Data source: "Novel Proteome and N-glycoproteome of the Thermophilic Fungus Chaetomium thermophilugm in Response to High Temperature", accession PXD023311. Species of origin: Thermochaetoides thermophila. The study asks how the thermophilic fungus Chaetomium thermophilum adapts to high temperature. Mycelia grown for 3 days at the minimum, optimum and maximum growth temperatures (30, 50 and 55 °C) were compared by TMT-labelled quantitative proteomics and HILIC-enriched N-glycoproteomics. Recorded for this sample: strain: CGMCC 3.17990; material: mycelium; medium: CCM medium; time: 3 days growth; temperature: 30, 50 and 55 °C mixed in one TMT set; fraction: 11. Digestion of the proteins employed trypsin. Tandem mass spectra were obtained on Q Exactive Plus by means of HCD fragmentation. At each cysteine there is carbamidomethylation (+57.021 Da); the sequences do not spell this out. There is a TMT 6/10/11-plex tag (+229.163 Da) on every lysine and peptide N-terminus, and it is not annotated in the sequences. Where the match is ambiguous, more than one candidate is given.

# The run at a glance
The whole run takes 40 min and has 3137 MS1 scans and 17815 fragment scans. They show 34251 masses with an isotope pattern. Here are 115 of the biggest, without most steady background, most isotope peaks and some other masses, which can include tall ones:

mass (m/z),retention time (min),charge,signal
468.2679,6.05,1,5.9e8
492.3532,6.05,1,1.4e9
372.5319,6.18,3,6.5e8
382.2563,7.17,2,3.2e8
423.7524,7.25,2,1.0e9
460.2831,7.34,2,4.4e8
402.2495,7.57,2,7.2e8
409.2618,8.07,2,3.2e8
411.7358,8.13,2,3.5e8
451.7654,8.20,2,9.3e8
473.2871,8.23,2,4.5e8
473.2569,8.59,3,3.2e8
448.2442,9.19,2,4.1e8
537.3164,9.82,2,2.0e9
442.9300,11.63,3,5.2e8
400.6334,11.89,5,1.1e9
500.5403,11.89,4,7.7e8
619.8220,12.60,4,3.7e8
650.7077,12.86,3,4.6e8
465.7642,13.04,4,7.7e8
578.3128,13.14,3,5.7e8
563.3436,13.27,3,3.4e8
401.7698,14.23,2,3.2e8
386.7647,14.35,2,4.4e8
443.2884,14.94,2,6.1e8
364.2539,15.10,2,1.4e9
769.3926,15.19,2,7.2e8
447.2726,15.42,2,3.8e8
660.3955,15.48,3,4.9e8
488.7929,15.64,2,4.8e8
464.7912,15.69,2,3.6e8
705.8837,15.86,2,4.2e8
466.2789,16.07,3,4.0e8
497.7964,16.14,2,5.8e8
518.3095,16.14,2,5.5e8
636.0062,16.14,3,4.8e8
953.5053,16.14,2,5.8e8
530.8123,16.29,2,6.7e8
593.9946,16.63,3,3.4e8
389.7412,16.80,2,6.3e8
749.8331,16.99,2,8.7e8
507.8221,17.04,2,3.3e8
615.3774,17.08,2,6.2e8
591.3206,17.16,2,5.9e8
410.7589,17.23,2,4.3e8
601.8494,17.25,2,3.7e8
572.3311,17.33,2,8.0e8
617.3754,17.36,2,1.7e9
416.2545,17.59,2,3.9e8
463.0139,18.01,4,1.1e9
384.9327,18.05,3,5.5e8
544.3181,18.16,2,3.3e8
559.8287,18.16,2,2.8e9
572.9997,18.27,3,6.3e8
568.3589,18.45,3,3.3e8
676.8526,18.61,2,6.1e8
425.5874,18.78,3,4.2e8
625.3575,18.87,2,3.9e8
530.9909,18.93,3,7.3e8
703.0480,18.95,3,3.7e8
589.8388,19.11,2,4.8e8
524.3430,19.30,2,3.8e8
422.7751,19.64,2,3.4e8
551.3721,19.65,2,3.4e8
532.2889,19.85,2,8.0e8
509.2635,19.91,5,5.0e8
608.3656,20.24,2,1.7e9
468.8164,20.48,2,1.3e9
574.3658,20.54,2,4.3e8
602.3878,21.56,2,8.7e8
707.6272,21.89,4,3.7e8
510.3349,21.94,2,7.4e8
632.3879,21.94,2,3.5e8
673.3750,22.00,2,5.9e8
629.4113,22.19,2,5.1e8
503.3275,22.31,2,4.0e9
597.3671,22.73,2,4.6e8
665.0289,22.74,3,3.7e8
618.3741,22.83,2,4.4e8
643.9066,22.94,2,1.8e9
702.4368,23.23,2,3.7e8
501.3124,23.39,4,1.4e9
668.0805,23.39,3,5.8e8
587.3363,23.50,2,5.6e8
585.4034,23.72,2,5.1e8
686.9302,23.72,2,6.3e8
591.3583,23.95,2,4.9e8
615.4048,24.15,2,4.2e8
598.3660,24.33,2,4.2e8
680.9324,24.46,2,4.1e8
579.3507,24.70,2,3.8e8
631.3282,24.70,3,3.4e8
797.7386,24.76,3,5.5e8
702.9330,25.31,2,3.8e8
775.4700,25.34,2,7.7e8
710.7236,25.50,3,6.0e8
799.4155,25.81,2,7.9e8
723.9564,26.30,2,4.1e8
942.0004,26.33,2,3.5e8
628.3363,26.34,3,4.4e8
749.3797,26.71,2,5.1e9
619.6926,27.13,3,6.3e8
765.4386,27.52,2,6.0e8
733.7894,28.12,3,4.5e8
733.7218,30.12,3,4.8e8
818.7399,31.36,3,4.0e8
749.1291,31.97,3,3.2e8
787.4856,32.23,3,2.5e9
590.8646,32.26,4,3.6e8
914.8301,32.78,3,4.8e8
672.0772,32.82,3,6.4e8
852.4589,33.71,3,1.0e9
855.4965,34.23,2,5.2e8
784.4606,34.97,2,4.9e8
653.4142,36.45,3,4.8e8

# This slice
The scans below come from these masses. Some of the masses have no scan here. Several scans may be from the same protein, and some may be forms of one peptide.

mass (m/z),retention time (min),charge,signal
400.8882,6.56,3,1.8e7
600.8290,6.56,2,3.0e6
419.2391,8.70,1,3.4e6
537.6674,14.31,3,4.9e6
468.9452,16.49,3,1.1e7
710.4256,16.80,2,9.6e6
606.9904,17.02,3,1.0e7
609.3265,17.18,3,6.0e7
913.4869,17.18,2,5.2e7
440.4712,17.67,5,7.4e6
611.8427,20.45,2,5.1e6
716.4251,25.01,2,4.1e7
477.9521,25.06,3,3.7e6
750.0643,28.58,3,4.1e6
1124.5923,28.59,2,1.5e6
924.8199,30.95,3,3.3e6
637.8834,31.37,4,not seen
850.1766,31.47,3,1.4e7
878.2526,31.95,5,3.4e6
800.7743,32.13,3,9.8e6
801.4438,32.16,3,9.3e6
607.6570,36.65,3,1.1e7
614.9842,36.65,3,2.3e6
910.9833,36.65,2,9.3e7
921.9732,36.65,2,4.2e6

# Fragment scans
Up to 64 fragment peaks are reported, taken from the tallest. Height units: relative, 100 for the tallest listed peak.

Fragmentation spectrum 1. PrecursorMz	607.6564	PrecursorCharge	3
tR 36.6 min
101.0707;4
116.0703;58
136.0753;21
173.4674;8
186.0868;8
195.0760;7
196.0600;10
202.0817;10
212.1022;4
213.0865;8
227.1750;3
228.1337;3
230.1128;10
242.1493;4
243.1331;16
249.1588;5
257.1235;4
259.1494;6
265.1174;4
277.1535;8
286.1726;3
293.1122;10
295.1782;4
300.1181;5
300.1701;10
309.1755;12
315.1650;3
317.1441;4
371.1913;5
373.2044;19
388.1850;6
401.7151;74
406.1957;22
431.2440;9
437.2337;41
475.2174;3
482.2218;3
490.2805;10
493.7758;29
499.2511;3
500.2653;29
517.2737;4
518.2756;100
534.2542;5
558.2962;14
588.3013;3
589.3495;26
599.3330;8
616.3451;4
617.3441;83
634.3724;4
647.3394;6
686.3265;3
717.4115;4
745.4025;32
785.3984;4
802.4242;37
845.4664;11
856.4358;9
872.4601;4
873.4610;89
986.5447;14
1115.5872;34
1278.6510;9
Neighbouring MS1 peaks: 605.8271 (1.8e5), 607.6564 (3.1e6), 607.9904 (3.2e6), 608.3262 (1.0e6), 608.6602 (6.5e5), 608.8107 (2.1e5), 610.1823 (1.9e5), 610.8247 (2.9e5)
Potential peptides:
1. SGGSVQGAIEYLLSNP, 99%
Source protein: Ubiquitin-like protein (CTHT_0058630, G0SCW7, Chaetomium thermophilum)
Peak identities: 518.28 is b4, 873.46 is b8, 617.34 is b5, 116.07 is y1, 802.42 is b7, 1115.59 is b10, 745.40 is b6, 500.27 is b4-H2O, 589.35 is a5, 406.20 is internal IEY, 136.08 is imm Y, 243.13 is internal IE, 986.54 is b9, 845.47 is a8, 490.28 is a4, 293.11 is internal EY, 230.11 is y2, 202.08 is internal SN, 1278.65 is b11, 856.44 is b8-NH3, 431.24 is b3, 277.15 is internal YL, 213.09 is y2-NH3, 599.33 is b5-H2O, 186.09 is internal QG, 388.19 is internal IEY-H2O, 371.19 is internal GAIE, 249.16 is internal YL-CO, 300.12 is y3-NH3, 265.12 is internal EY-CO, 317.14 is y3, 212.10 is y2-H2O, 717.41 is a6, 257.12 is internal QGA, 785.40 is b7-NH3, 101.07 is imm Q, 242.15 is internal GAI, 228.13 is internal VQ, 227.18 is internal LL, 315.17 is internal SVQ

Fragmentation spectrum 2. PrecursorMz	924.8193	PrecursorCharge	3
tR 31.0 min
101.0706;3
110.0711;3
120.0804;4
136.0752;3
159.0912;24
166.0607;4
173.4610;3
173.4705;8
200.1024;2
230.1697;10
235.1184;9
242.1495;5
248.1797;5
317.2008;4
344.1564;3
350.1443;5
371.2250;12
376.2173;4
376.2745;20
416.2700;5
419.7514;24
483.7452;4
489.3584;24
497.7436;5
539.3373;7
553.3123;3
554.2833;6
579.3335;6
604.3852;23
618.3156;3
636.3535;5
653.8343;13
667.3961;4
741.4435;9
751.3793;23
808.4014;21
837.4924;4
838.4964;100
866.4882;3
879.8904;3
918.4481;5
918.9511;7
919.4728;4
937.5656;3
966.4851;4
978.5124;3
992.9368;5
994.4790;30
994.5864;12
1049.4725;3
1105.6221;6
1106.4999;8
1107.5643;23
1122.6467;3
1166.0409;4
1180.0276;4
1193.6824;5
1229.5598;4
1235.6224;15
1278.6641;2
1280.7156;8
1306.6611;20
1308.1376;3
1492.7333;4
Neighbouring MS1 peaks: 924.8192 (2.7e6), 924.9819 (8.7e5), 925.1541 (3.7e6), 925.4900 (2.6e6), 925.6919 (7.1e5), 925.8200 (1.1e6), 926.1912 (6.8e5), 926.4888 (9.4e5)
Potential peptides:
1. SVYGN[Deamidated]GWLQAWSAQGVPHDIK, 99%
Source protein: Carboxylic ester hydrolase (CTHT_0019650, G0S349, Chaetomium thermophilum)
Peak identities: 838.50 is y5, 994.48 is b7, 419.75 is y5^2, 159.09 is imm W, 489.36 is y2, 604.39 is y3, 751.38 is b5, 1107.56 is b8, 808.40 is b6, 376.27 is y1, 1306.66 is b10, 1235.62 is b9, 371.23 is y4^2, 994.59 is y7, 230.17 is whole tag, 741.44 is y4, 235.12 is internal PH, 1280.72 is y10, 1105.62 is y8-NH3, 579.33 is b3, 416.27 is b2, 242.15 is internal LQ, 1193.68 is y9, 636.35 is b4, 350.14 is internal PHD, 966.49 is a7, 1492.73 is b11, 317.20 is b1, 1122.65 is y8, 101.07 is imm Q, 110.07 is imm H, 136.08 is imm Y, 344.16 is internal SAQG, 553.31 is y8-NH3^2, 937.57 is y6, 200.10 is internal QA, 1278.66 is a10

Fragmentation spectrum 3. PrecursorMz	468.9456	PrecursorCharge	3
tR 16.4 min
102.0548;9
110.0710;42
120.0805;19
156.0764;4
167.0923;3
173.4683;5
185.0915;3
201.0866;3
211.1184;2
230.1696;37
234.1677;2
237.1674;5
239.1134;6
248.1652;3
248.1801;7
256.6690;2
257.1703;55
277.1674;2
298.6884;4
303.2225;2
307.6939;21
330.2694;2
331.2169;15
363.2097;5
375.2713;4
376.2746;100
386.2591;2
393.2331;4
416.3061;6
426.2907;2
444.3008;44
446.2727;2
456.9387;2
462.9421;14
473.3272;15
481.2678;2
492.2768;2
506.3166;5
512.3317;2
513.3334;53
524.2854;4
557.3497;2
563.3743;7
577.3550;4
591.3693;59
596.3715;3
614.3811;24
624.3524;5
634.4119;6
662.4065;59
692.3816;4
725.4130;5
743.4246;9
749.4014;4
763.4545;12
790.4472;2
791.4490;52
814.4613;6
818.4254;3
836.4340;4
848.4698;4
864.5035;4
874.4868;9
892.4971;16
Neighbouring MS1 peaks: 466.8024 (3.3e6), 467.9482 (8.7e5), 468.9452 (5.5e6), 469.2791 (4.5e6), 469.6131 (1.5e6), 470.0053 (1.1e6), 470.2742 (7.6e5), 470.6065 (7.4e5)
Potential peptides:
1. TIFAETHK, 99%
Source protein: Hemerythrin-like domain-containing protein (CTHT_0055400, G0SC01, Chaetomium thermophilum)
Peak identities: 376.27 is y1, 662.41 is b4, 591.37 is b3, 257.17 is y2^2, 513.33 is y2, 791.45 is b5, 444.30 is b2, 110.07 is imm H, 230.17 is whole tag, 614.38 is y3, 307.69 is y3^2, 120.08 is imm F, 892.50 is b6, 331.22 is b1, 462.94 is parent-H2O^3, 763.45 is a5, 874.49 is b6-H2O, 102.05 is imm E, 743.42 is y4, 563.37 is a3, 416.31 is a2, 634.41 is a4, 814.46 is y5, 239.11 is internal TH, 363.21 is y4-H2O^2, 725.41 is y4-H2O, 864.50 is a6, 298.69 is y3-H2O^2, 201.09 is internal AE, 596.37 is y3-H2O, 211.12 is internal TH-CO, 426.29 is b2-H2O, 481.27 is y6^2, 303.22 is a1

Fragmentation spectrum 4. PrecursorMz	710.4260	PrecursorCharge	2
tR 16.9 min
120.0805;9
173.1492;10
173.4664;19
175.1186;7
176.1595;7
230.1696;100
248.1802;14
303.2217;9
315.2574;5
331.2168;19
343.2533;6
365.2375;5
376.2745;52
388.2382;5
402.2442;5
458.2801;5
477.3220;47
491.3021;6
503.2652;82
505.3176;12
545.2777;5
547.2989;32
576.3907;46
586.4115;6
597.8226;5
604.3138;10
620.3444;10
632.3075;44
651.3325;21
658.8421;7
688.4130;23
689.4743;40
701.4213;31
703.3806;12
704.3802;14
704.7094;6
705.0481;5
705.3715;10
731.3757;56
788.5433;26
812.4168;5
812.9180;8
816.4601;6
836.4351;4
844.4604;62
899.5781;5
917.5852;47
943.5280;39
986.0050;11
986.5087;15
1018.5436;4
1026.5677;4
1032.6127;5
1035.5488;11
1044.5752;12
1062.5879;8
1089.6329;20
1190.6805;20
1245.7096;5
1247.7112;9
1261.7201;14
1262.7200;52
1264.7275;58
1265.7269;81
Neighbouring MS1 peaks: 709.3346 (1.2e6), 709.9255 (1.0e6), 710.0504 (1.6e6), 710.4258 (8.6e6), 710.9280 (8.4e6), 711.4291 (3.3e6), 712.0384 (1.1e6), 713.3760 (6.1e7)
Potential peptides:
1. TGDEVIVTK, 99%
Source protein: Phenylacetyl-CoA ligase-like protein (CTHT_0008210, G0RZZ9, Chaetomium thermophilum)
Peak identities: 230.17 is whole tag, 503.27 is b3, 844.46 is b6, 731.38 is b5, 376.27 is y1, 917.59 is y6, 477.32 is y2, 576.39 is y3, 632.31 is b4, 689.47 is y4, 943.53 is b7, 701.42 is parent-H2O^2, 788.54 is y5, 1089.63 is y8, 331.22 is b1, 703.38 is a5, 1044.58 is b8, 604.31 is a4, 303.22 is a1, 816.46 is a6, 899.58 is y6-H2O, 388.24 is b2, 1032.61 is y7, 1026.57 is b8-H2O

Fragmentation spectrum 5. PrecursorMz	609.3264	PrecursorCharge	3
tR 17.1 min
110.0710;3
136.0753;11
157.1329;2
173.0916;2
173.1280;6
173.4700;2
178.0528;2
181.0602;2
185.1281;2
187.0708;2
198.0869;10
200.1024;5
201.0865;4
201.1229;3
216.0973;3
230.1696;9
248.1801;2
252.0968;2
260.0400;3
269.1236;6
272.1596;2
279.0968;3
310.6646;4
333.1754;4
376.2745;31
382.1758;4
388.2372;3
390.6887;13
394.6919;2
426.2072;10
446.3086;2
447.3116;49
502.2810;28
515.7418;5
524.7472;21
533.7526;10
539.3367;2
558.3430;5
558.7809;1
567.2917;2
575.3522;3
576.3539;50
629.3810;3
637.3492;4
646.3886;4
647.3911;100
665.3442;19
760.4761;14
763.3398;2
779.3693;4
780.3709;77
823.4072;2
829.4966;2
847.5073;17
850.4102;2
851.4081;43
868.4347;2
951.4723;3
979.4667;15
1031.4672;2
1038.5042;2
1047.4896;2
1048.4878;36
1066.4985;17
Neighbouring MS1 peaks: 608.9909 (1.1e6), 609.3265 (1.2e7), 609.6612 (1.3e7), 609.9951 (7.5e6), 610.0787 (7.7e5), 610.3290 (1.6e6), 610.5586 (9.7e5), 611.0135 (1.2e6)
Potential peptides:
1. GTNYDAQSIAEAK, 99%
Source protein: Phospho-2-dehydro-3-deoxyheptonate aldolase (CTHT_0059500, G0SES1, Chaetomium thermophilum)
Peak identities: 647.39 is y4, 780.37 is b5, 576.35 is y3, 447.31 is y2, 851.41 is b6, 1048.49 is b8-H2O, 376.27 is y1, 502.28 is b3, 665.34 is b4, 847.51 is y6, 1066.50 is b8, 979.47 is b7, 760.48 is y5, 136.08 is imm Y, 198.09 is internal TN-H2O, 230.17 is whole tag, 173.13 is internal SI-CO, 558.34 is y3-H2O, 200.10 is internal AQ, 637.35 is a4, 201.09 is internal AE, 279.10 is internal YD, 201.12 is internal SI, 629.38 is y4-H2O, 951.47 is a7, 216.10 is internal TN, 388.24 is b2, 823.41 is a6, 173.09 is internal AE-CO, 1038.50 is a8, 185.13 is internal IA, 763.34 is b5-NH3, 187.07 is internal DA, 157.13 is internal IA-CO, 829.50 is y6-H2O, 272.16 is internal SIA

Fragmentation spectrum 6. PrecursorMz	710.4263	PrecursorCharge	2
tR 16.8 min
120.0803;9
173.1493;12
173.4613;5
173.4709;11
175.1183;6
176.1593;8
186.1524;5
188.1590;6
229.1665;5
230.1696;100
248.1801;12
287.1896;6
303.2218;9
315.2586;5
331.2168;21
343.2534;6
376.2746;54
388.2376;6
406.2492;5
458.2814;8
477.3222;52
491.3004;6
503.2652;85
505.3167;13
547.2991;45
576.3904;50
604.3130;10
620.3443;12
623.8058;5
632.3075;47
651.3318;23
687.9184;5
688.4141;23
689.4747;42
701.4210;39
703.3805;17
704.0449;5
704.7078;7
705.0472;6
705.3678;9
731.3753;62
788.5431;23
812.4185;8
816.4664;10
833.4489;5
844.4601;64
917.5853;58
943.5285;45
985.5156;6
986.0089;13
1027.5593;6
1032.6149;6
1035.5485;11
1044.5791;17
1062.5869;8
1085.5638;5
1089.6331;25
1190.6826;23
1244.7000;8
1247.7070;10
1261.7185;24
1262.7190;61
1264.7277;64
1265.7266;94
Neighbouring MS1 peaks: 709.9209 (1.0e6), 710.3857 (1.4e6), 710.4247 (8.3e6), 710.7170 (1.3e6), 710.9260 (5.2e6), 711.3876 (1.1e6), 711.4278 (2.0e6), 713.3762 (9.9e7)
Same precursor as scan 4 and at about the same time. The peaks in common include that scan's y1, y2, y3, y4, y5, y6, y7 and y8.
Potential peptides:
1. TGDEVIVTK, 99%
Source protein: Phenylacetyl-CoA ligase-like protein (CTHT_0008210, G0RZZ9, Chaetomium thermophilum)
Peak identities: 230.17 is whole tag, 503.27 is b3, 844.46 is b6, 731.38 is b5, 917.59 is y6, 376.27 is y1, 477.32 is y2, 576.39 is y3, 632.31 is b4, 943.53 is b7, 689.47 is y4, 701.42 is parent-H2O^2, 1089.63 is y8, 788.54 is y5, 331.22 is b1, 1044.58 is b8, 703.38 is a5, 816.47 is a6, 604.31 is a4, 303.22 is a1, 1032.61 is y7, 388.24 is b2

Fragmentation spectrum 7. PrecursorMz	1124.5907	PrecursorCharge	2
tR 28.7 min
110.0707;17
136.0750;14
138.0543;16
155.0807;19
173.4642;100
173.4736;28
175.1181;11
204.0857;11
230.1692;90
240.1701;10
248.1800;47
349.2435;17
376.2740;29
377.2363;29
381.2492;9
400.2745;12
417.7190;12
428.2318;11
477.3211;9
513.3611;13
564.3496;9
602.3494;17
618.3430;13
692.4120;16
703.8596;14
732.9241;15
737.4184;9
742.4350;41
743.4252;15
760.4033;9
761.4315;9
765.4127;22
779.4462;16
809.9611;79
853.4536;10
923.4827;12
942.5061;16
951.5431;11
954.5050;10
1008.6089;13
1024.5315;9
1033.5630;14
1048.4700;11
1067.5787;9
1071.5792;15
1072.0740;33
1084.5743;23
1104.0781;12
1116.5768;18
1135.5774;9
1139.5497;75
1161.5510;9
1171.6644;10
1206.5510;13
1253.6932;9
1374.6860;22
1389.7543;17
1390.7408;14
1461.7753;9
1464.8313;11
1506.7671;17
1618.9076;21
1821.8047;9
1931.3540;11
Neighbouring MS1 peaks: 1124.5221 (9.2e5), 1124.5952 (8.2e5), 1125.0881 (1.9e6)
Potential peptides:
1. GLINDPDIDN[Deamidated]SFNINK, 70%
2. something unlisted, 30%
Source protein: Phospho-2-dehydro-3-deoxyheptonate aldolase (CTHT_0059500, G0SES1, Chaetomium thermophilum), if the peptide is right
Peak identities: 230.17 is whole tag, 742.44 is b5, 376.27 is y1, 1506.77 is y11, 513.36 is b3, 400.27 is b2, 951.54 is y6, 954.51 is b7, 1067.58 is b8

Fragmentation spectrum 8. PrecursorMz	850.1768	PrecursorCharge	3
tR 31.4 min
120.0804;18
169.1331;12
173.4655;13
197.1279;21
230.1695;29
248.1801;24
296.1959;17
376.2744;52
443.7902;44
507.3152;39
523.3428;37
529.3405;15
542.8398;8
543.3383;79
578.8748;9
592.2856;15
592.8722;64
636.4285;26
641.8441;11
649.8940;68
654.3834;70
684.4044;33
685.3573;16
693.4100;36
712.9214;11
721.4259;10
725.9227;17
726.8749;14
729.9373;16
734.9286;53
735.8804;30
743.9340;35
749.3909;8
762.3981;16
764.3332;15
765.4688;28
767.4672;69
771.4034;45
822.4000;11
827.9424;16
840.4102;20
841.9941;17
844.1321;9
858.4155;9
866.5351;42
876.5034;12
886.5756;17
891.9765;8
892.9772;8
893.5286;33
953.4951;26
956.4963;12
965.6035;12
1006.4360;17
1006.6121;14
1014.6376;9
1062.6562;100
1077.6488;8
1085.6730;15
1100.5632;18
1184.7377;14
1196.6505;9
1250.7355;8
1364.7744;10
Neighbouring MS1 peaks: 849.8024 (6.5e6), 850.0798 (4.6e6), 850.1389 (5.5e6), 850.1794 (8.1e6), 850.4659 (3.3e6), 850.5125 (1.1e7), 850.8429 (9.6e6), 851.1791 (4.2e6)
Potential peptides:
1. KAIDQAVNSTPVVLFMK, 99%
Source protein: Monothiol glutaredoxin-5, mitochondrial (CTHT_0061790, G0SFE8, Chaetomium thermophilum)
Peak identities: 1062.66 is y7, 543.34 is b6^2, 654.38 is y3, 767.47 is y4, 649.89 is b8^2, 592.87 is b7^2, 734.93 is b10-H2O^2, 376.27 is y1, 443.79 is b4^2, 866.54 is y5, 507.32 is y2, 693.41 is b9^2, 743.93 is b10^2, 684.40 is b9-H2O^2, 230.17 is whole tag, 197.13 is internal PV, 120.08 is imm F, 296.20 is internal PVV, 841.99 is b12^2, 886.58 is b4, 1085.67 is b6, 1184.74 is b7, 169.13 is internal PV-CO, 965.60 is y6, 1364.77 is y10, 1014.64 is b5, 1250.74 is y9

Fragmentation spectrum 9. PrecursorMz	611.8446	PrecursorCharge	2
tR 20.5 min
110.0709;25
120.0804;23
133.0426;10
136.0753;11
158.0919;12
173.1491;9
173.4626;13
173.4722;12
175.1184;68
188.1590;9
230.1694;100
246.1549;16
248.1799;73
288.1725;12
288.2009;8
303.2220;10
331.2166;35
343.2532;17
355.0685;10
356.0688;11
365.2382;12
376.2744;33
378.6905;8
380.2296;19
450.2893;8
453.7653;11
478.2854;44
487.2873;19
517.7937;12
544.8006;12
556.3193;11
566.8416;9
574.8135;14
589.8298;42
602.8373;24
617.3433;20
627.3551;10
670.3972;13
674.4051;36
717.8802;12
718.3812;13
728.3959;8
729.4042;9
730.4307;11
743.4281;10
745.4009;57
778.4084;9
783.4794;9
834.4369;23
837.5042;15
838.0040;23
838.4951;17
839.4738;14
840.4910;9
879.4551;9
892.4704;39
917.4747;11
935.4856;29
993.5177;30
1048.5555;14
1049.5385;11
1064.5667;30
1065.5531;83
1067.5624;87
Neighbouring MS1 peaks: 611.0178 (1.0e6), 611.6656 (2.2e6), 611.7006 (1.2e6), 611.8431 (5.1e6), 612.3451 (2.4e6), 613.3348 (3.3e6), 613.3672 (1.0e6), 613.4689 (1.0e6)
Potential peptides:
1. TFPVCTIR, 99%
Source protein: Ubiquitin-activating enzyme-like protein (CTHT_0001750, G0RZ54, Chaetomium thermophilum)
Peak identities: 230.17 is whole tag, 175.12 is y1, 745.40 is y6, 478.29 is b2, 892.47 is y7, 674.41 is b4, 331.22 is b1, 935.49 is b6, 602.84 is parent-H2O^2, 120.08 is imm F, 834.44 is b5, 158.09 is y1-NH3, 917.47 is b6-H2O, 133.04 is imm C(cam), 303.22 is a1, 288.20 is y2, 450.29 is a2

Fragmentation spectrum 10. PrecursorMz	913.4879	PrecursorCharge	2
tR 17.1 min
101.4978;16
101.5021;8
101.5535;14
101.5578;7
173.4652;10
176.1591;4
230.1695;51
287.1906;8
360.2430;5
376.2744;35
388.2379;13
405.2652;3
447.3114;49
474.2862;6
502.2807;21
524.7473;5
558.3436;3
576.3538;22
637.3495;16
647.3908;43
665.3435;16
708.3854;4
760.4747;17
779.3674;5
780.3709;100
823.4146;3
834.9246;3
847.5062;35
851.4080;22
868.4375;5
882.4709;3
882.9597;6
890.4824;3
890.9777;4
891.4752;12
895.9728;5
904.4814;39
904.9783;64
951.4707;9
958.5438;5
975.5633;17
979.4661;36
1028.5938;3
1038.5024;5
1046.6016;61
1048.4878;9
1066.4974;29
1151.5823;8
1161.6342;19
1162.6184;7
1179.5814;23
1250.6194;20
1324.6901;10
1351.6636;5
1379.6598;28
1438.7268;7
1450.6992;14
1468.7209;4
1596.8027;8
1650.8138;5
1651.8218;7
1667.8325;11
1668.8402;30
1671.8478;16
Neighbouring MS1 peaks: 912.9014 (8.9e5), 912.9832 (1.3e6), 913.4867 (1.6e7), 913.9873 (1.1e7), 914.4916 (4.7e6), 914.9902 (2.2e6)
The same neutral mass as scan 5, in a different charge state and at about the same time. Recurring here: that scan's b7, b8, y1, y2, y3, y4, y5 and y6.
Potential peptides:
1. GTNYDAQSIAEAK, 99%
Source protein: Phospho-2-dehydro-3-deoxyheptonate aldolase (CTHT_0059500, G0SES1, Chaetomium thermophilum)
Peak identities: 780.37 is b5, 904.98 is parent-NH3^2, 1046.60 is y8, 230.17 is whole tag, 447.31 is y2, 647.39 is y4, 904.48 is parent-H2O^2, 979.47 is b7, 376.27 is y1, 847.51 is y6, 1066.50 is b8, 1379.66 is b11, 1179.58 is b9, 576.35 is y3, 851.41 is b6, 502.28 is b3, 1250.62 is b10, 1161.63 is y9, 760.47 is y5, 975.56 is y7, 637.35 is a4, 665.34 is b4, 1450.70 is b12, 388.24 is b2, 1324.69 is y10, 1048.49 is b8-H2O, 951.47 is a7, 287.19 is b1, 1151.58 is a9, 1438.73 is y11, 474.29 is a3, 360.24 is a2, 1038.50 is a8, 958.54 is y7-NH3, 1351.66 is a11, 1028.59 is y8-H2O, 558.34 is y3-H2O, 823.41 is a6

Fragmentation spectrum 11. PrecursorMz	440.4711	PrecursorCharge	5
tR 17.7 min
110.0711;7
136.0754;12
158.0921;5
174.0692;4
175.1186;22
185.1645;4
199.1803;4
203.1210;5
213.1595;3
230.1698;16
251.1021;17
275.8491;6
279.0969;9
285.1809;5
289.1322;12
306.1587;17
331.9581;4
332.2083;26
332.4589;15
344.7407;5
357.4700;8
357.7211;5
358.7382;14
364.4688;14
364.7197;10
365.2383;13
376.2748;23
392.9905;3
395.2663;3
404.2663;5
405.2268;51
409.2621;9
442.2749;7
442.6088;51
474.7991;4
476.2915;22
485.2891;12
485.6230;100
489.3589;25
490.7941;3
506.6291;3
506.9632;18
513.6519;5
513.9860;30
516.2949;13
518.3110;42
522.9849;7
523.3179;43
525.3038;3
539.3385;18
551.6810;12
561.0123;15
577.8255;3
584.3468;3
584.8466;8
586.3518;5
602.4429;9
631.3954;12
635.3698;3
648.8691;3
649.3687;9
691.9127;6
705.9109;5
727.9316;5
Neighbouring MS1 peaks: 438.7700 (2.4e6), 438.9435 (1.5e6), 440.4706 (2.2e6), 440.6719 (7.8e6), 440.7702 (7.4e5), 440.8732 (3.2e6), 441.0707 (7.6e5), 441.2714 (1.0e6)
Potential peptides:
1. EKHKDELLIVMR, 99%
Source protein: Phospho-2-dehydro-3-deoxyheptonate aldolase (CTHT_0059500, G0SES1, Chaetomium thermophilum)
Peak identities: 485.62 is b6^3, 405.23 is y3, 442.61 is b5^3, 523.32 is b7^3, 518.31 is y4, 175.12 is y1, 306.16 is y2, 230.17 is whole tag, 561.01 is b8^3, 358.74 is b2^2, 289.13 is y2-NH3, 631.40 is y5, 110.07 is imm H, 404.27 is b4^3, 727.93 is b6^2, 158.09 is y1-NH3, 285.18 is b3^3, 185.16 is internal IV-CO, 213.16 is internal IV

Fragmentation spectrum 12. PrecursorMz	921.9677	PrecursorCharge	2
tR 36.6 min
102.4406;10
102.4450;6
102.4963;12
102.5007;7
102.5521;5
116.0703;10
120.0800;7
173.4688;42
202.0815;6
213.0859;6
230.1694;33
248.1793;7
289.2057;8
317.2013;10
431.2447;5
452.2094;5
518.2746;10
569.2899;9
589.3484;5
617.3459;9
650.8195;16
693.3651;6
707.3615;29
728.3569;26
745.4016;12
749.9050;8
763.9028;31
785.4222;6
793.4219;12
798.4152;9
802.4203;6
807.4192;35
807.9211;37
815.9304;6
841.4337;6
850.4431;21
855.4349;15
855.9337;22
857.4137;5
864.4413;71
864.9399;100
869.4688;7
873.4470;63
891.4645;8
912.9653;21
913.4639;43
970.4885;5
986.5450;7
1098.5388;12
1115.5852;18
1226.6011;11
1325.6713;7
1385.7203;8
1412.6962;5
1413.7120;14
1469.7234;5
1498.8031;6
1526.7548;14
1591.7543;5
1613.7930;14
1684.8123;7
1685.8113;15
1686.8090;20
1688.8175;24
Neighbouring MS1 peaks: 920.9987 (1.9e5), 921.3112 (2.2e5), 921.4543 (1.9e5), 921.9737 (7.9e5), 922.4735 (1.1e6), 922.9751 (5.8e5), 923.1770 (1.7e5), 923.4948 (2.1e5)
Potential peptides: none found

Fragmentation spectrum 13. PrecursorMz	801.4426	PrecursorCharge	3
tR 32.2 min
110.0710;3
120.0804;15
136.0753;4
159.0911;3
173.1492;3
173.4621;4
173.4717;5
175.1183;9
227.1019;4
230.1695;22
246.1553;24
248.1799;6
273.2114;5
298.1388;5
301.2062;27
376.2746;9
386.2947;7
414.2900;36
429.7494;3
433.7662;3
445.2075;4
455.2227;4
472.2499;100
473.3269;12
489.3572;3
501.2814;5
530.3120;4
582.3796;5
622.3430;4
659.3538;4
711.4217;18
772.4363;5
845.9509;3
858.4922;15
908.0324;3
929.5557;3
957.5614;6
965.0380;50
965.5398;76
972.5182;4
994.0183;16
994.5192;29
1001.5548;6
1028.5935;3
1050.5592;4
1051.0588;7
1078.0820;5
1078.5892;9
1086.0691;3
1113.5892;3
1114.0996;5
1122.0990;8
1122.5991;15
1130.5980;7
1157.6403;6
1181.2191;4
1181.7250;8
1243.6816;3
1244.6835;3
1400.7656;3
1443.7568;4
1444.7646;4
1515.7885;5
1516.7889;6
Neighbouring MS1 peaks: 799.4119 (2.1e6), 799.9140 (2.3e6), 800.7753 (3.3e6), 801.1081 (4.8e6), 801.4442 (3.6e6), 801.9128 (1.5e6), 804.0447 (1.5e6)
Potential peptides:
1. ALPAEFVAEIEGKDPEAR via the M+2 peak, 99%
Source protein: Pre-mRNA-splicing factor CWC2 (CTHT_0028670, G0S7S7, Chaetomium thermophilum)
Peak identities: 472.25 is y4, 965.54 is b14^2 iso1, 965.04 is b14^2, 414.29 is b2, 994.52 is y16^2 iso1, 301.21 is b1, 246.16 is y2, 230.17 is whole tag, 711.42 is b5, 994.02 is y16^2, 858.49 is b6, 120.08 is imm F, 175.12 is y1, 1078.59 is b16^2 iso1, 386.29 is a2, 1051.06 is y17^2 iso1, 1130.60 is y8, 1157.64 is b9, 957.56 is b7, 1001.55 is y7, 501.28 is y7^2, 1078.08 is b16^2, 273.21 is a1, 298.14 is internal PAE, 582.38 is b4, 622.34 is y9^2, 1444.76 is y11 iso1, 1443.76 is y11, 530.31 is internal GKD, 445.21 is internal PAEF, 455.22 is y4-NH3, 227.10 is internal PE, 1050.56 is y17^2, 659.35 is internal EGKD, 1028.59 is b8, 1244.68 is y9 iso1, 1243.68 is y9

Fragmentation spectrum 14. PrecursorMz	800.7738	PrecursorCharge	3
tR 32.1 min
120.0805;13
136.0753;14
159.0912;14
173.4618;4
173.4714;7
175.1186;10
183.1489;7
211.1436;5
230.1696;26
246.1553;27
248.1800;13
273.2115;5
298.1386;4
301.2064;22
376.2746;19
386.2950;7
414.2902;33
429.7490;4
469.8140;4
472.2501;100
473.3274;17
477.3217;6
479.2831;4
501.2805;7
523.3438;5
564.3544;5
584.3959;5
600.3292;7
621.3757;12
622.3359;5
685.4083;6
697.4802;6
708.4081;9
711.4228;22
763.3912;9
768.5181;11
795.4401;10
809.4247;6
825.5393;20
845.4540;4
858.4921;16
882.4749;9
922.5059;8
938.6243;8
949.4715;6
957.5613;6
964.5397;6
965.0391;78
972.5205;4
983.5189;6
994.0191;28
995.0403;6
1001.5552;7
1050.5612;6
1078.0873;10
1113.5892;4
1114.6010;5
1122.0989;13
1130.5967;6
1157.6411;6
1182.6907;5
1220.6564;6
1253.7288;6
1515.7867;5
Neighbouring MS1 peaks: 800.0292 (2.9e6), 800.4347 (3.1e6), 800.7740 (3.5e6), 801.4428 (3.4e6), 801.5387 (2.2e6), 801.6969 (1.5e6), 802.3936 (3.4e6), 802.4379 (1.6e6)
Potential peptides:
1. ALPAEFVAEIEGKDPEAR, 99%
Source protein: Pre-mRNA-splicing factor CWC2 (CTHT_0028670, G0S7S7, Chaetomium thermophilum)
Peak identities: 472.25 is y4, 965.04 is b14^2, 414.29 is b2, 994.02 is y16^2, 246.16 is y2, 230.17 is whole tag, 301.21 is b1, 711.42 is b5, 858.49 is b6, 120.08 is imm F, 1078.09 is b16^2, 175.12 is y1, 183.15 is internal LP-CO, 386.30 is a2, 1001.56 is y7, 501.28 is y7^2, 957.56 is b7, 1050.56 is y17^2, 1157.64 is b9, 1130.60 is y8, 273.21 is a1, 211.14 is internal LP, 298.14 is internal PAE, 845.45 is y13^2

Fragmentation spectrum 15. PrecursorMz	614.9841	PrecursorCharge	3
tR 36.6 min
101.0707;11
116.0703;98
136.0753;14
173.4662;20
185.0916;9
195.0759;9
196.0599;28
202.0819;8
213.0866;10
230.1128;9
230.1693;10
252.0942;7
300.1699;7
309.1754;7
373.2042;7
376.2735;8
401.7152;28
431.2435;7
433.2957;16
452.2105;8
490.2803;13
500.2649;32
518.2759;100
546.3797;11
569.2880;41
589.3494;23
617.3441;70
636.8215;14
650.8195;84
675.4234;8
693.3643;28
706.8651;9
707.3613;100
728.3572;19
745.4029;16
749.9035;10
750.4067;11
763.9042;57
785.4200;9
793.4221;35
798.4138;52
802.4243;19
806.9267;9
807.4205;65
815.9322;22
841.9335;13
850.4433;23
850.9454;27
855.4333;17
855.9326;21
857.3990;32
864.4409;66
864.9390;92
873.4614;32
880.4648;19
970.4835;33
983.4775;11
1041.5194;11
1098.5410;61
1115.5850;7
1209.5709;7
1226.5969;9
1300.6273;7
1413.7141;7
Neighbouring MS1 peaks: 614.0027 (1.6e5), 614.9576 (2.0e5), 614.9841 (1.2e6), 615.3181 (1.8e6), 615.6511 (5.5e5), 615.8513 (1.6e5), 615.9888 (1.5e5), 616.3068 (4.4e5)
Potential peptides: unknown

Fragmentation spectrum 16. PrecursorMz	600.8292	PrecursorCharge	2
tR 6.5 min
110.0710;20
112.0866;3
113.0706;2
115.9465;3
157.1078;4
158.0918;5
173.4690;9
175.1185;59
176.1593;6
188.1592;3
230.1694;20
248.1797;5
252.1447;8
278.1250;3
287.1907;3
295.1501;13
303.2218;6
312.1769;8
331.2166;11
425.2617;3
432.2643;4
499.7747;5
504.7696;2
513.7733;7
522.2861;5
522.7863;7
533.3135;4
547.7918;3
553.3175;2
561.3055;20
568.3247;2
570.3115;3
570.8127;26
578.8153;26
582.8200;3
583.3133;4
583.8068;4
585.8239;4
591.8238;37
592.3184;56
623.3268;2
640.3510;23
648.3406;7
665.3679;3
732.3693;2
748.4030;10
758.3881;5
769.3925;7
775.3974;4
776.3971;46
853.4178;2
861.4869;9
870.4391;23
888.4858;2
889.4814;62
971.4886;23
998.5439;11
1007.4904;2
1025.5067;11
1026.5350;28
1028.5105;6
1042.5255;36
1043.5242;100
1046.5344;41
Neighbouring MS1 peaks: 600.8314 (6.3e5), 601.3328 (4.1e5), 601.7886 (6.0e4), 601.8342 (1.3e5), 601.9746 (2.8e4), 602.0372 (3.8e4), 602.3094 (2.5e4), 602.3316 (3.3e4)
Potential peptides:
1. TTESQLHR, 99%
Source protein: Phospho-2-dehydro-3-deoxyheptonate aldolase (CTHT_0059500, G0SES1, Chaetomium thermophilum)
Peak identities: 889.48 is b6, 175.12 is y1, 592.32 is parent-NH3^2, 776.40 is b5, 591.82 is parent-H2O^2, 1026.54 is b7, 640.35 is y5, 870.44 is y7, 230.17 is whole tag, 110.07 is imm H, 561.31 is b3, 295.15 is y2-NH3, 331.22 is b1, 998.54 is a7, 748.40 is a5, 861.49 is a6, 312.18 is y2, 513.77 is b7^2, 648.34 is b4, 769.39 is y6, 303.22 is a1, 758.39 is b5-H2O, 158.09 is y1-NH3, 157.11 is y1-H2O, 432.26 is b2, 533.31 is a3, 425.26 is y3, 112.09 is imm R-NH3, 553.32 is y4, 853.42 is y7-NH3, 623.33 is y5-NH3, 504.77 is b7-H2O^2

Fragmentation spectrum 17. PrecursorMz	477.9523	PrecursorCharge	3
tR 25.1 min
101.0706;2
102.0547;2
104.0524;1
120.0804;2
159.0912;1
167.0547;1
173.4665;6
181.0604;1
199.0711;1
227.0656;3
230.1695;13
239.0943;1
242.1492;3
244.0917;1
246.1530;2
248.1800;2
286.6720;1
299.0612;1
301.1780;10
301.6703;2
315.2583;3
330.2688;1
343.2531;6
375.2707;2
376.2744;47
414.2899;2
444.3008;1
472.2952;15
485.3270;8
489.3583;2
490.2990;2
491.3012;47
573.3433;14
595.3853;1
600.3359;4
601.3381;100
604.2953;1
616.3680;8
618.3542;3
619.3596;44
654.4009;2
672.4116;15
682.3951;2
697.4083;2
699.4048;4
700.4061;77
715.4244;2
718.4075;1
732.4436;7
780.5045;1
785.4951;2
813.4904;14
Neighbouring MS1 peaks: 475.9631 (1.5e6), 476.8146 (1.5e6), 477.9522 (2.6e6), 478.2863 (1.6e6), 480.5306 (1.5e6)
Potential peptides:
1. IEEVLQDK, 99%
Source protein: Hemerythrin-like domain-containing protein (CTHT_0055400, G0SC01, Chaetomium thermophilum)
Peak identities: 601.34 is b3, 700.41 is b4, 491.30 is y2, 376.27 is y1, 619.36 is y3, 472.30 is b2, 672.41 is a4, 813.49 is b5, 573.34 is a3, 230.17 is whole tag, 301.18 is y3-H2O^2, 732.44 is y4, 343.25 is b1, 242.15 is internal LQ, 315.26 is a1, 246.15 is y2^2, 101.07 is imm Q, 301.67 is y3-NH3^2, 785.50 is a5, 682.40 is b4-H2O, 102.05 is imm E, 444.30 is a2, 244.09 is internal QD

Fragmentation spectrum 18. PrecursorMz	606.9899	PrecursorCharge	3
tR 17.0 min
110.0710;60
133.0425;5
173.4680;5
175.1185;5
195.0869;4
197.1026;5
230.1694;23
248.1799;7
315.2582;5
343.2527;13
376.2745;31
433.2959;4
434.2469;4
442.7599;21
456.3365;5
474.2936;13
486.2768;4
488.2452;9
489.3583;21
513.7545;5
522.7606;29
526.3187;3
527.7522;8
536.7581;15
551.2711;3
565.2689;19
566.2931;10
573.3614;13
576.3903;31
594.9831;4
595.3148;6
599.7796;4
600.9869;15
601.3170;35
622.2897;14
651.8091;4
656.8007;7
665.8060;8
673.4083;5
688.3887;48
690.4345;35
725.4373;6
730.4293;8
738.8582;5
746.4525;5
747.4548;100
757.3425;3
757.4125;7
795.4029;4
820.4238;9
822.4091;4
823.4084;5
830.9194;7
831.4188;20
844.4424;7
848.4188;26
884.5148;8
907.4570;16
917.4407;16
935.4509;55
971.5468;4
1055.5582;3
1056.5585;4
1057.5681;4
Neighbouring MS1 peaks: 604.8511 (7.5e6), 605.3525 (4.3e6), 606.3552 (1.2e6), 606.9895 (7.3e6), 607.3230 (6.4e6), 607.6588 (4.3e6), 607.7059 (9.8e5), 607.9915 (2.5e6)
Potential peptides:
1. LMVDCSHGNSLK, 99%
Source protein: Phospho-2-dehydro-3-deoxyheptonate aldolase (CTHT_0059500, G0SES1, Chaetomium thermophilum)
Peak identities: 747.45 is y5, 110.07 is imm H, 935.45 is b6, 688.39 is b4, 601.32 is parent-NH3^3, 690.43 is y4, 576.39 is y3, 376.27 is y1, 848.42 is b5, 230.17 is whole tag, 442.76 is y6^2, 489.36 is y2, 565.27 is b8^2, 917.44 is b6-H2O, 907.46 is a6, 600.99 is parent-H2O^3, 536.76 is b7^2, 622.29 is b9^2, 474.29 is b2, 573.36 is b3, 343.25 is b1, 566.29 is y8^2, 820.42 is a5, 730.43 is y5-NH3, 884.51 is y6, 527.75 is b7-H2O^2, 665.81 is b10^2, 656.80 is b10-H2O^2, 133.04 is imm C(cam), 738.86 is y11^2, 673.41 is y4-NH3, 315.26 is a1, 195.09 is internal HG, 486.28 is y7^2, 434.25 is y6-NH3^2, 971.55 is y7

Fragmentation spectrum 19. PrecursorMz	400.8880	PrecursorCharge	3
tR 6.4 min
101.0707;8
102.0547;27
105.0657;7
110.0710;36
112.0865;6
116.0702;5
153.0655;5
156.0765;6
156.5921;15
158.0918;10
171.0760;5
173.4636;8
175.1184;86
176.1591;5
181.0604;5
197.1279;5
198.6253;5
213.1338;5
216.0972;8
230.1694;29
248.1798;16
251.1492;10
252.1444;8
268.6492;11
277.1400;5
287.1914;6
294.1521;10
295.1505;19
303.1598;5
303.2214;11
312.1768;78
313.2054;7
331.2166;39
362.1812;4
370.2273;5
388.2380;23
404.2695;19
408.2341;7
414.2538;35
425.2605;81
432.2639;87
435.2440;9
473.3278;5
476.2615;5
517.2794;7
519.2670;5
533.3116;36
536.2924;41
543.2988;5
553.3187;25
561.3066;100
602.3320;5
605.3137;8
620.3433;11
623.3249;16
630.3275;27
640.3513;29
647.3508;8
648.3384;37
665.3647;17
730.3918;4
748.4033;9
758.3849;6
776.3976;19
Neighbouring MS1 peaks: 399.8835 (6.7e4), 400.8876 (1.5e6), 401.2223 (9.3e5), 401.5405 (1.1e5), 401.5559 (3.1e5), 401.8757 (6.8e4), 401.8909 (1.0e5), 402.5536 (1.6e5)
The same neutral mass as scan 16, at another charge and at about the same time. Shared peaks include that scan's b3, b4, b5, y1, y2, y3, y4 and y5.
Potential peptides:
1. TTESQLHR, 99%
Source protein: Phospho-2-dehydro-3-deoxyheptonate aldolase (CTHT_0059500, G0SES1, Chaetomium thermophilum)
Peak identities: 561.31 is b3, 432.26 is b2, 175.12 is y1, 425.26 is y3, 312.18 is y2, 536.29 is y4-NH3, 331.22 is b1, 648.34 is b4, 110.07 is imm H, 533.31 is a3, 414.25 is b2-H2O, 230.17 is whole tag, 640.35 is y5, 630.33 is b4-H2O, 102.05 is imm E, 553.32 is y4, 295.15 is y2-NH3, 404.27 is a2, 776.40 is b5, 623.32 is y5-NH3, 156.59 is y2^2, 268.65 is y4-NH3^2, 620.34 is a4, 303.22 is a1, 251.15 is internal LH, 158.09 is y1-NH3, 748.40 is a5, 216.10 is internal SQ, 101.07 is imm Q, 408.23 is y3-NH3, 758.38 is b5-H2O, 112.09 is imm R-NH3, 213.13 is y3^2, 543.30 is b3-H2O

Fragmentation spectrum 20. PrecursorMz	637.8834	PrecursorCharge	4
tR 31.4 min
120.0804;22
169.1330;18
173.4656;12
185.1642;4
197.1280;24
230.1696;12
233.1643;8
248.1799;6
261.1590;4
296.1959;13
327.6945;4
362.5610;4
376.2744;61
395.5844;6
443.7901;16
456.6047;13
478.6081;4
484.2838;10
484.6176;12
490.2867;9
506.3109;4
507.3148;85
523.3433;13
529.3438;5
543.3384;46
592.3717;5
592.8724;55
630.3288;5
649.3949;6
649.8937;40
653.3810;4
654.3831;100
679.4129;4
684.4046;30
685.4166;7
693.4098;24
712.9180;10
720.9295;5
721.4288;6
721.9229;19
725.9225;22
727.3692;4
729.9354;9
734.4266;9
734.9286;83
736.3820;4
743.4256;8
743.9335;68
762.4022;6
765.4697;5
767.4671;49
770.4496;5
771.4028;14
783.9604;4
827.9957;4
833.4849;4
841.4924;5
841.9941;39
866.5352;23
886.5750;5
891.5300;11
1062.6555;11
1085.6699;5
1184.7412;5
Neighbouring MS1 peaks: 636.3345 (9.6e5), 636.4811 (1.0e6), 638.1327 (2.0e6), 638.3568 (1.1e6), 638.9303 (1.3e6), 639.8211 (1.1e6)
Same neutral mass as scan 8, at another charge and at about the same time. The peaks in common include scan 8's b10^2, b12^2, y1, y2, y3, y4, y5 and y7.
Potential peptides:
1. KAIDQAVNSTPVVLFMK, 99%
Source protein: Monothiol glutaredoxin-5, mitochondrial (CTHT_0061790, G0SFE8, Chaetomium thermophilum)
Peak identities: 654.38 is y3, 507.31 is y2, 734.93 is b10-H2O^2, 743.93 is b10^2, 376.27 is y1, 592.87 is b7^2, 767.47 is y4, 543.34 is b6^2, 649.89 is b8^2, 841.99 is b12^2, 684.40 is b9-H2O^2, 693.41 is b9^2, 197.13 is internal PV, 866.54 is y5, 120.08 is imm F, 169.13 is internal PV-CO, 443.79 is b4^2, 296.20 is internal PVV, 230.17 is whole tag, 891.53 is b13^2, 1062.66 is y7, 490.29 is y2-NH3, 233.16 is internal LF-CO, 886.58 is b4, 1184.74 is b7, 1085.67 is b6, 327.69 is y3^2, 833.48 is b12-NH3^2, 261.16 is internal LF

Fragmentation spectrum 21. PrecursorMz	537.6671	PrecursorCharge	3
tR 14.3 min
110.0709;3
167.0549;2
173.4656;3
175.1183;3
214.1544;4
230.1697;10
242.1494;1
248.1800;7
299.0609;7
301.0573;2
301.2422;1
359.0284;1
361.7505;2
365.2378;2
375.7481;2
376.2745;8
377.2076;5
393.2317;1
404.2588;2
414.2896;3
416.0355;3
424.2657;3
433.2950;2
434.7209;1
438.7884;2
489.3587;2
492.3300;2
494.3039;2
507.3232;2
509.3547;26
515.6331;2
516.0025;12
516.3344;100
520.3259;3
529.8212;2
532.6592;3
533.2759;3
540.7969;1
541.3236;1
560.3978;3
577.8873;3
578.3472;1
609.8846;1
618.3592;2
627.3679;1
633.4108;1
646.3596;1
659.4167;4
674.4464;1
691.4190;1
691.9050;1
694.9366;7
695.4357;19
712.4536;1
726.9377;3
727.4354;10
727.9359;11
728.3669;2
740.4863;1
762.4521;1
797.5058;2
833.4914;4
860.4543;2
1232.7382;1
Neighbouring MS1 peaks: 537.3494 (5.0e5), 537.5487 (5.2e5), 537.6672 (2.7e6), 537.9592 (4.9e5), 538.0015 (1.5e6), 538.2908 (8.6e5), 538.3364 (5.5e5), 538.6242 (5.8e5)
Potential peptides:
1. YKGPM[Oxidation]AIK, 90%
Source protein: Presequence translocated-associated motor subunit PAM17 (CTHT_0055970, G0SC53, Chaetomium thermophilum)
Peak identities: 516.33 is parent-CH4SO^3, 230.17 is whole tag, 376.27 is y1, 577.89 is y7-CH4SO^2, 560.40 is y3, 618.36 is b7^2, 365.24 is a1, 375.75 is b2^2, 489.36 is y2, 797.51 is y6-CH4SO, 404.26 is b3^2, 609.88 is y7^2, 393.23 is b1, 740.49 is y5-CH4SO

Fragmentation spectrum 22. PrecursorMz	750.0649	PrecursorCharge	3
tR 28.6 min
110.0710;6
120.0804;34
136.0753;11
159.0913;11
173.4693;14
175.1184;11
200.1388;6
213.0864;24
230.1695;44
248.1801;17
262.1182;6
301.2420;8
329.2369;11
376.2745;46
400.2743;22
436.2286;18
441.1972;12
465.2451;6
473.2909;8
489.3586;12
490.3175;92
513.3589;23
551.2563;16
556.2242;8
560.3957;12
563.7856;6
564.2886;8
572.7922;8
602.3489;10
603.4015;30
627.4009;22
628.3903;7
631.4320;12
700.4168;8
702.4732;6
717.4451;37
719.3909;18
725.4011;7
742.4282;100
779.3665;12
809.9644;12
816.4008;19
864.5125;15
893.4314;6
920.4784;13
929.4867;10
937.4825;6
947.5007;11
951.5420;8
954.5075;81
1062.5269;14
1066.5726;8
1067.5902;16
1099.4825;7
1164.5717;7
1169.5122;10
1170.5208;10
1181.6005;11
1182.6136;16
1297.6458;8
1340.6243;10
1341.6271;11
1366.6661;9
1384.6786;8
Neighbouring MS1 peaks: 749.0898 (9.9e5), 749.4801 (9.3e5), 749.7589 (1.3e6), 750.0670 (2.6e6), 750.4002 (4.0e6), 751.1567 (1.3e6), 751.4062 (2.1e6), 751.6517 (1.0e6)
Potential peptides:
1. GLINDPDIDN[Deamidated]SFNINK, 99%
Source protein: Phospho-2-dehydro-3-deoxyheptonate aldolase (CTHT_0059500, G0SES1, Chaetomium thermophilum)
Peak identities: 742.43 is b5, 490.32 is y2, 954.51 is b7, 376.27 is y1, 230.17 is whole tag, 717.45 is y4, 120.08 is imm F, 603.40 is y3, 213.09 is internal DP, 513.36 is b3, 400.27 is b2, 627.40 is b4, 1067.59 is b8, 1182.61 is b9, 864.51 is y5, 441.20 is internal DPDI, 1181.60 is y8, 1366.67 is b11-H2O, 700.42 is y4-NH3, 951.54 is y6, 1384.68 is b11, 556.22 is internal PDIDN[Deamidated], 473.29 is y2-NH3, 1066.57 is y7, 1297.65 is b10, 1164.57 is y8-NH3, 725.40 is b5-NH3, 262.12 is internal FN, 937.48 is b7-NH3

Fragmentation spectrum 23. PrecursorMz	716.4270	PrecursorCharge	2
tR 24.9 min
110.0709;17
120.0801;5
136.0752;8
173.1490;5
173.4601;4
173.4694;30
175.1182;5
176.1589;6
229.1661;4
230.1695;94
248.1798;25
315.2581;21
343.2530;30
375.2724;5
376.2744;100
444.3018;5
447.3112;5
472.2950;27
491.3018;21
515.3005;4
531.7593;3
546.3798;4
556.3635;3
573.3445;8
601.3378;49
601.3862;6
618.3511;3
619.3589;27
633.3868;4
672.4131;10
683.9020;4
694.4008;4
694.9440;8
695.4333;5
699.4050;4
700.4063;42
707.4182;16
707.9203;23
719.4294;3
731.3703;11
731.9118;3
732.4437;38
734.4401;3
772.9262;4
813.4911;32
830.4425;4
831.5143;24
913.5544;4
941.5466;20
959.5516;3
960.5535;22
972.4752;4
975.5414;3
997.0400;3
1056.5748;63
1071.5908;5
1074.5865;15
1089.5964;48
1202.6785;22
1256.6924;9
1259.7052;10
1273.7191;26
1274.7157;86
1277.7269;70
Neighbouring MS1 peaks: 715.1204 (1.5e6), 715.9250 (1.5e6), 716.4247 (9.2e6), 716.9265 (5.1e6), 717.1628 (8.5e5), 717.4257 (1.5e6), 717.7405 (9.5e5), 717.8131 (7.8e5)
Same neutral mass as scan 17, in a different charge state and at about the same time. Recurring here: that scan's b2, b3, b4, b5, y1, y2, y3 and y4.
Potential peptides:
1. IEEVLQDK, 99%
Source protein: Hemerythrin-like domain-containing protein (CTHT_0055400, G0SC01, Chaetomium thermophilum)
Peak identities: 376.27 is y1, 230.17 is whole tag, 1056.57 is b7, 601.34 is b3, 1089.60 is y7, 700.41 is b4, 732.44 is y4, 813.49 is b5, 343.25 is b1, 472.30 is b2, 619.36 is y3, 831.51 is y5, 707.92 is parent-H2O^2 iso1, 960.55 is y6, 491.30 is y2, 315.26 is a1, 941.55 is b6, 707.42 is parent-H2O^2, 672.41 is a4, 573.34 is a3, 444.30 is a2, 1071.59 is y7-H2O, 913.55 is a6

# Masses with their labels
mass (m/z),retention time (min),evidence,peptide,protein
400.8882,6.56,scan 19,TTESQLHR,Phospho-2-dehydro-3-deoxyheptonate aldolase (G0SES1)
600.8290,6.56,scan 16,TTESQLHR,Phospho-2-dehydro-3-deoxyheptonate aldolase (G0SES1)
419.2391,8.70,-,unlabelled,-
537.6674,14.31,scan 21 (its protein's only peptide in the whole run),YKGPM[Oxidation]AIK,Presequence translocated-associated motor subunit PAM17 (G0SC53) (rests on one peptide)
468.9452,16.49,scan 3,TIFAETHK,Hemerythrin-like domain-containing protein (G0SC01)
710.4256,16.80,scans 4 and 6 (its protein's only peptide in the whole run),TGDEVIVTK,Phenylacetyl-CoA ligase-like protein (G0RZZ9) (rests on one peptide)
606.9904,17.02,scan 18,LMVDCSHGNSLK,Phospho-2-dehydro-3-deoxyheptonate aldolase (G0SES1)
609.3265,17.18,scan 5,GTNYDAQSIAEAK,Phospho-2-dehydro-3-deoxyheptonate aldolase (G0SES1)
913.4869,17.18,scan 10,GTNYDAQSIAEAK,Phospho-2-dehydro-3-deoxyheptonate aldolase (G0SES1)
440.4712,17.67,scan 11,EKHKDELLIVMR,Phospho-2-dehydro-3-deoxyheptonate aldolase (G0SES1)
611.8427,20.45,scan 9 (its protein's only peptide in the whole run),TFPVCTIR,Ubiquitin-activating enzyme-like protein (G0RZ54) (rests on one peptide)
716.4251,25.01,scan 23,IEEVLQDK,Hemerythrin-like domain-containing protein (G0SC01)
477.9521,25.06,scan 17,IEEVLQDK,Hemerythrin-like domain-containing protein (G0SC01)
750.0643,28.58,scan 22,GLINDPDIDN[Deamidated]SFNINK,Phospho-2-dehydro-3-deoxyheptonate aldolase (G0SES1)
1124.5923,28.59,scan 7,GLINDPDIDN[Deamidated]SFNINK (uncertain),"Phospho-2-dehydro-3-deoxyheptonate aldolase (G0SES1), if the peptide is right"
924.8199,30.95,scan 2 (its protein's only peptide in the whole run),SVYGN[Deamidated]GWLQAWSAQGVPHDIK,Carboxylic ester hydrolase (G0S349) (rests on one peptide)
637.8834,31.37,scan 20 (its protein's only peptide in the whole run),KAIDQAVNSTPVVLFMK,"Monothiol glutaredoxin-5, mitochondrial (G0SFE8) (rests on one peptide)"
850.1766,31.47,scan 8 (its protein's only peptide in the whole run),KAIDQAVNSTPVVLFMK,"Monothiol glutaredoxin-5, mitochondrial (G0SFE8) (rests on one peptide)"
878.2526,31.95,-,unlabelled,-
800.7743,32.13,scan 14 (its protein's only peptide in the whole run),ALPAEFVAEIEGKDPEAR,Pre-mRNA-splicing factor CWC2 (G0S7S7) (rests on one peptide)
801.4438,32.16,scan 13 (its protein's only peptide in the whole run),ALPAEFVAEIEGKDPEAR via the M+2 peak,Pre-mRNA-splicing factor CWC2 (G0S7S7) (rests on one peptide)
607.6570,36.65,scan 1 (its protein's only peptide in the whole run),SGGSVQGAIEYLLSNP,Ubiquitin-like protein (G0SCW7) (rests on one peptide)
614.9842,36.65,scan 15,unlabelled,-
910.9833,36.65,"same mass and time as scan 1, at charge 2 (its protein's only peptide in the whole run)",SGGSVQGAIEYLLSNP,Ubiquitin-like protein (G0SCW7) (rests on one peptide)
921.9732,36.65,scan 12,unlabelled,-

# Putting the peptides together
- Scans 3, 17 and 23: 2 peptides of Hemerythrin-like domain-containing protein (CTHT_0055400, G0SC01, Chaetomium thermophilum). These scans cover residues 124-139 of its 307 residues.
- Scans 5, 10, 11, 16, 18, 19 and 22: 5 peptides of Phospho-2-dehydro-3-deoxyheptonate aldolase (CTHT_0059500, G0SES1, Chaetomium thermophilum). These scans cover residues 95-106, 120-135, 180-187, 253-265 and 277-288 of its 376 residues. Scan 7 may belong here too.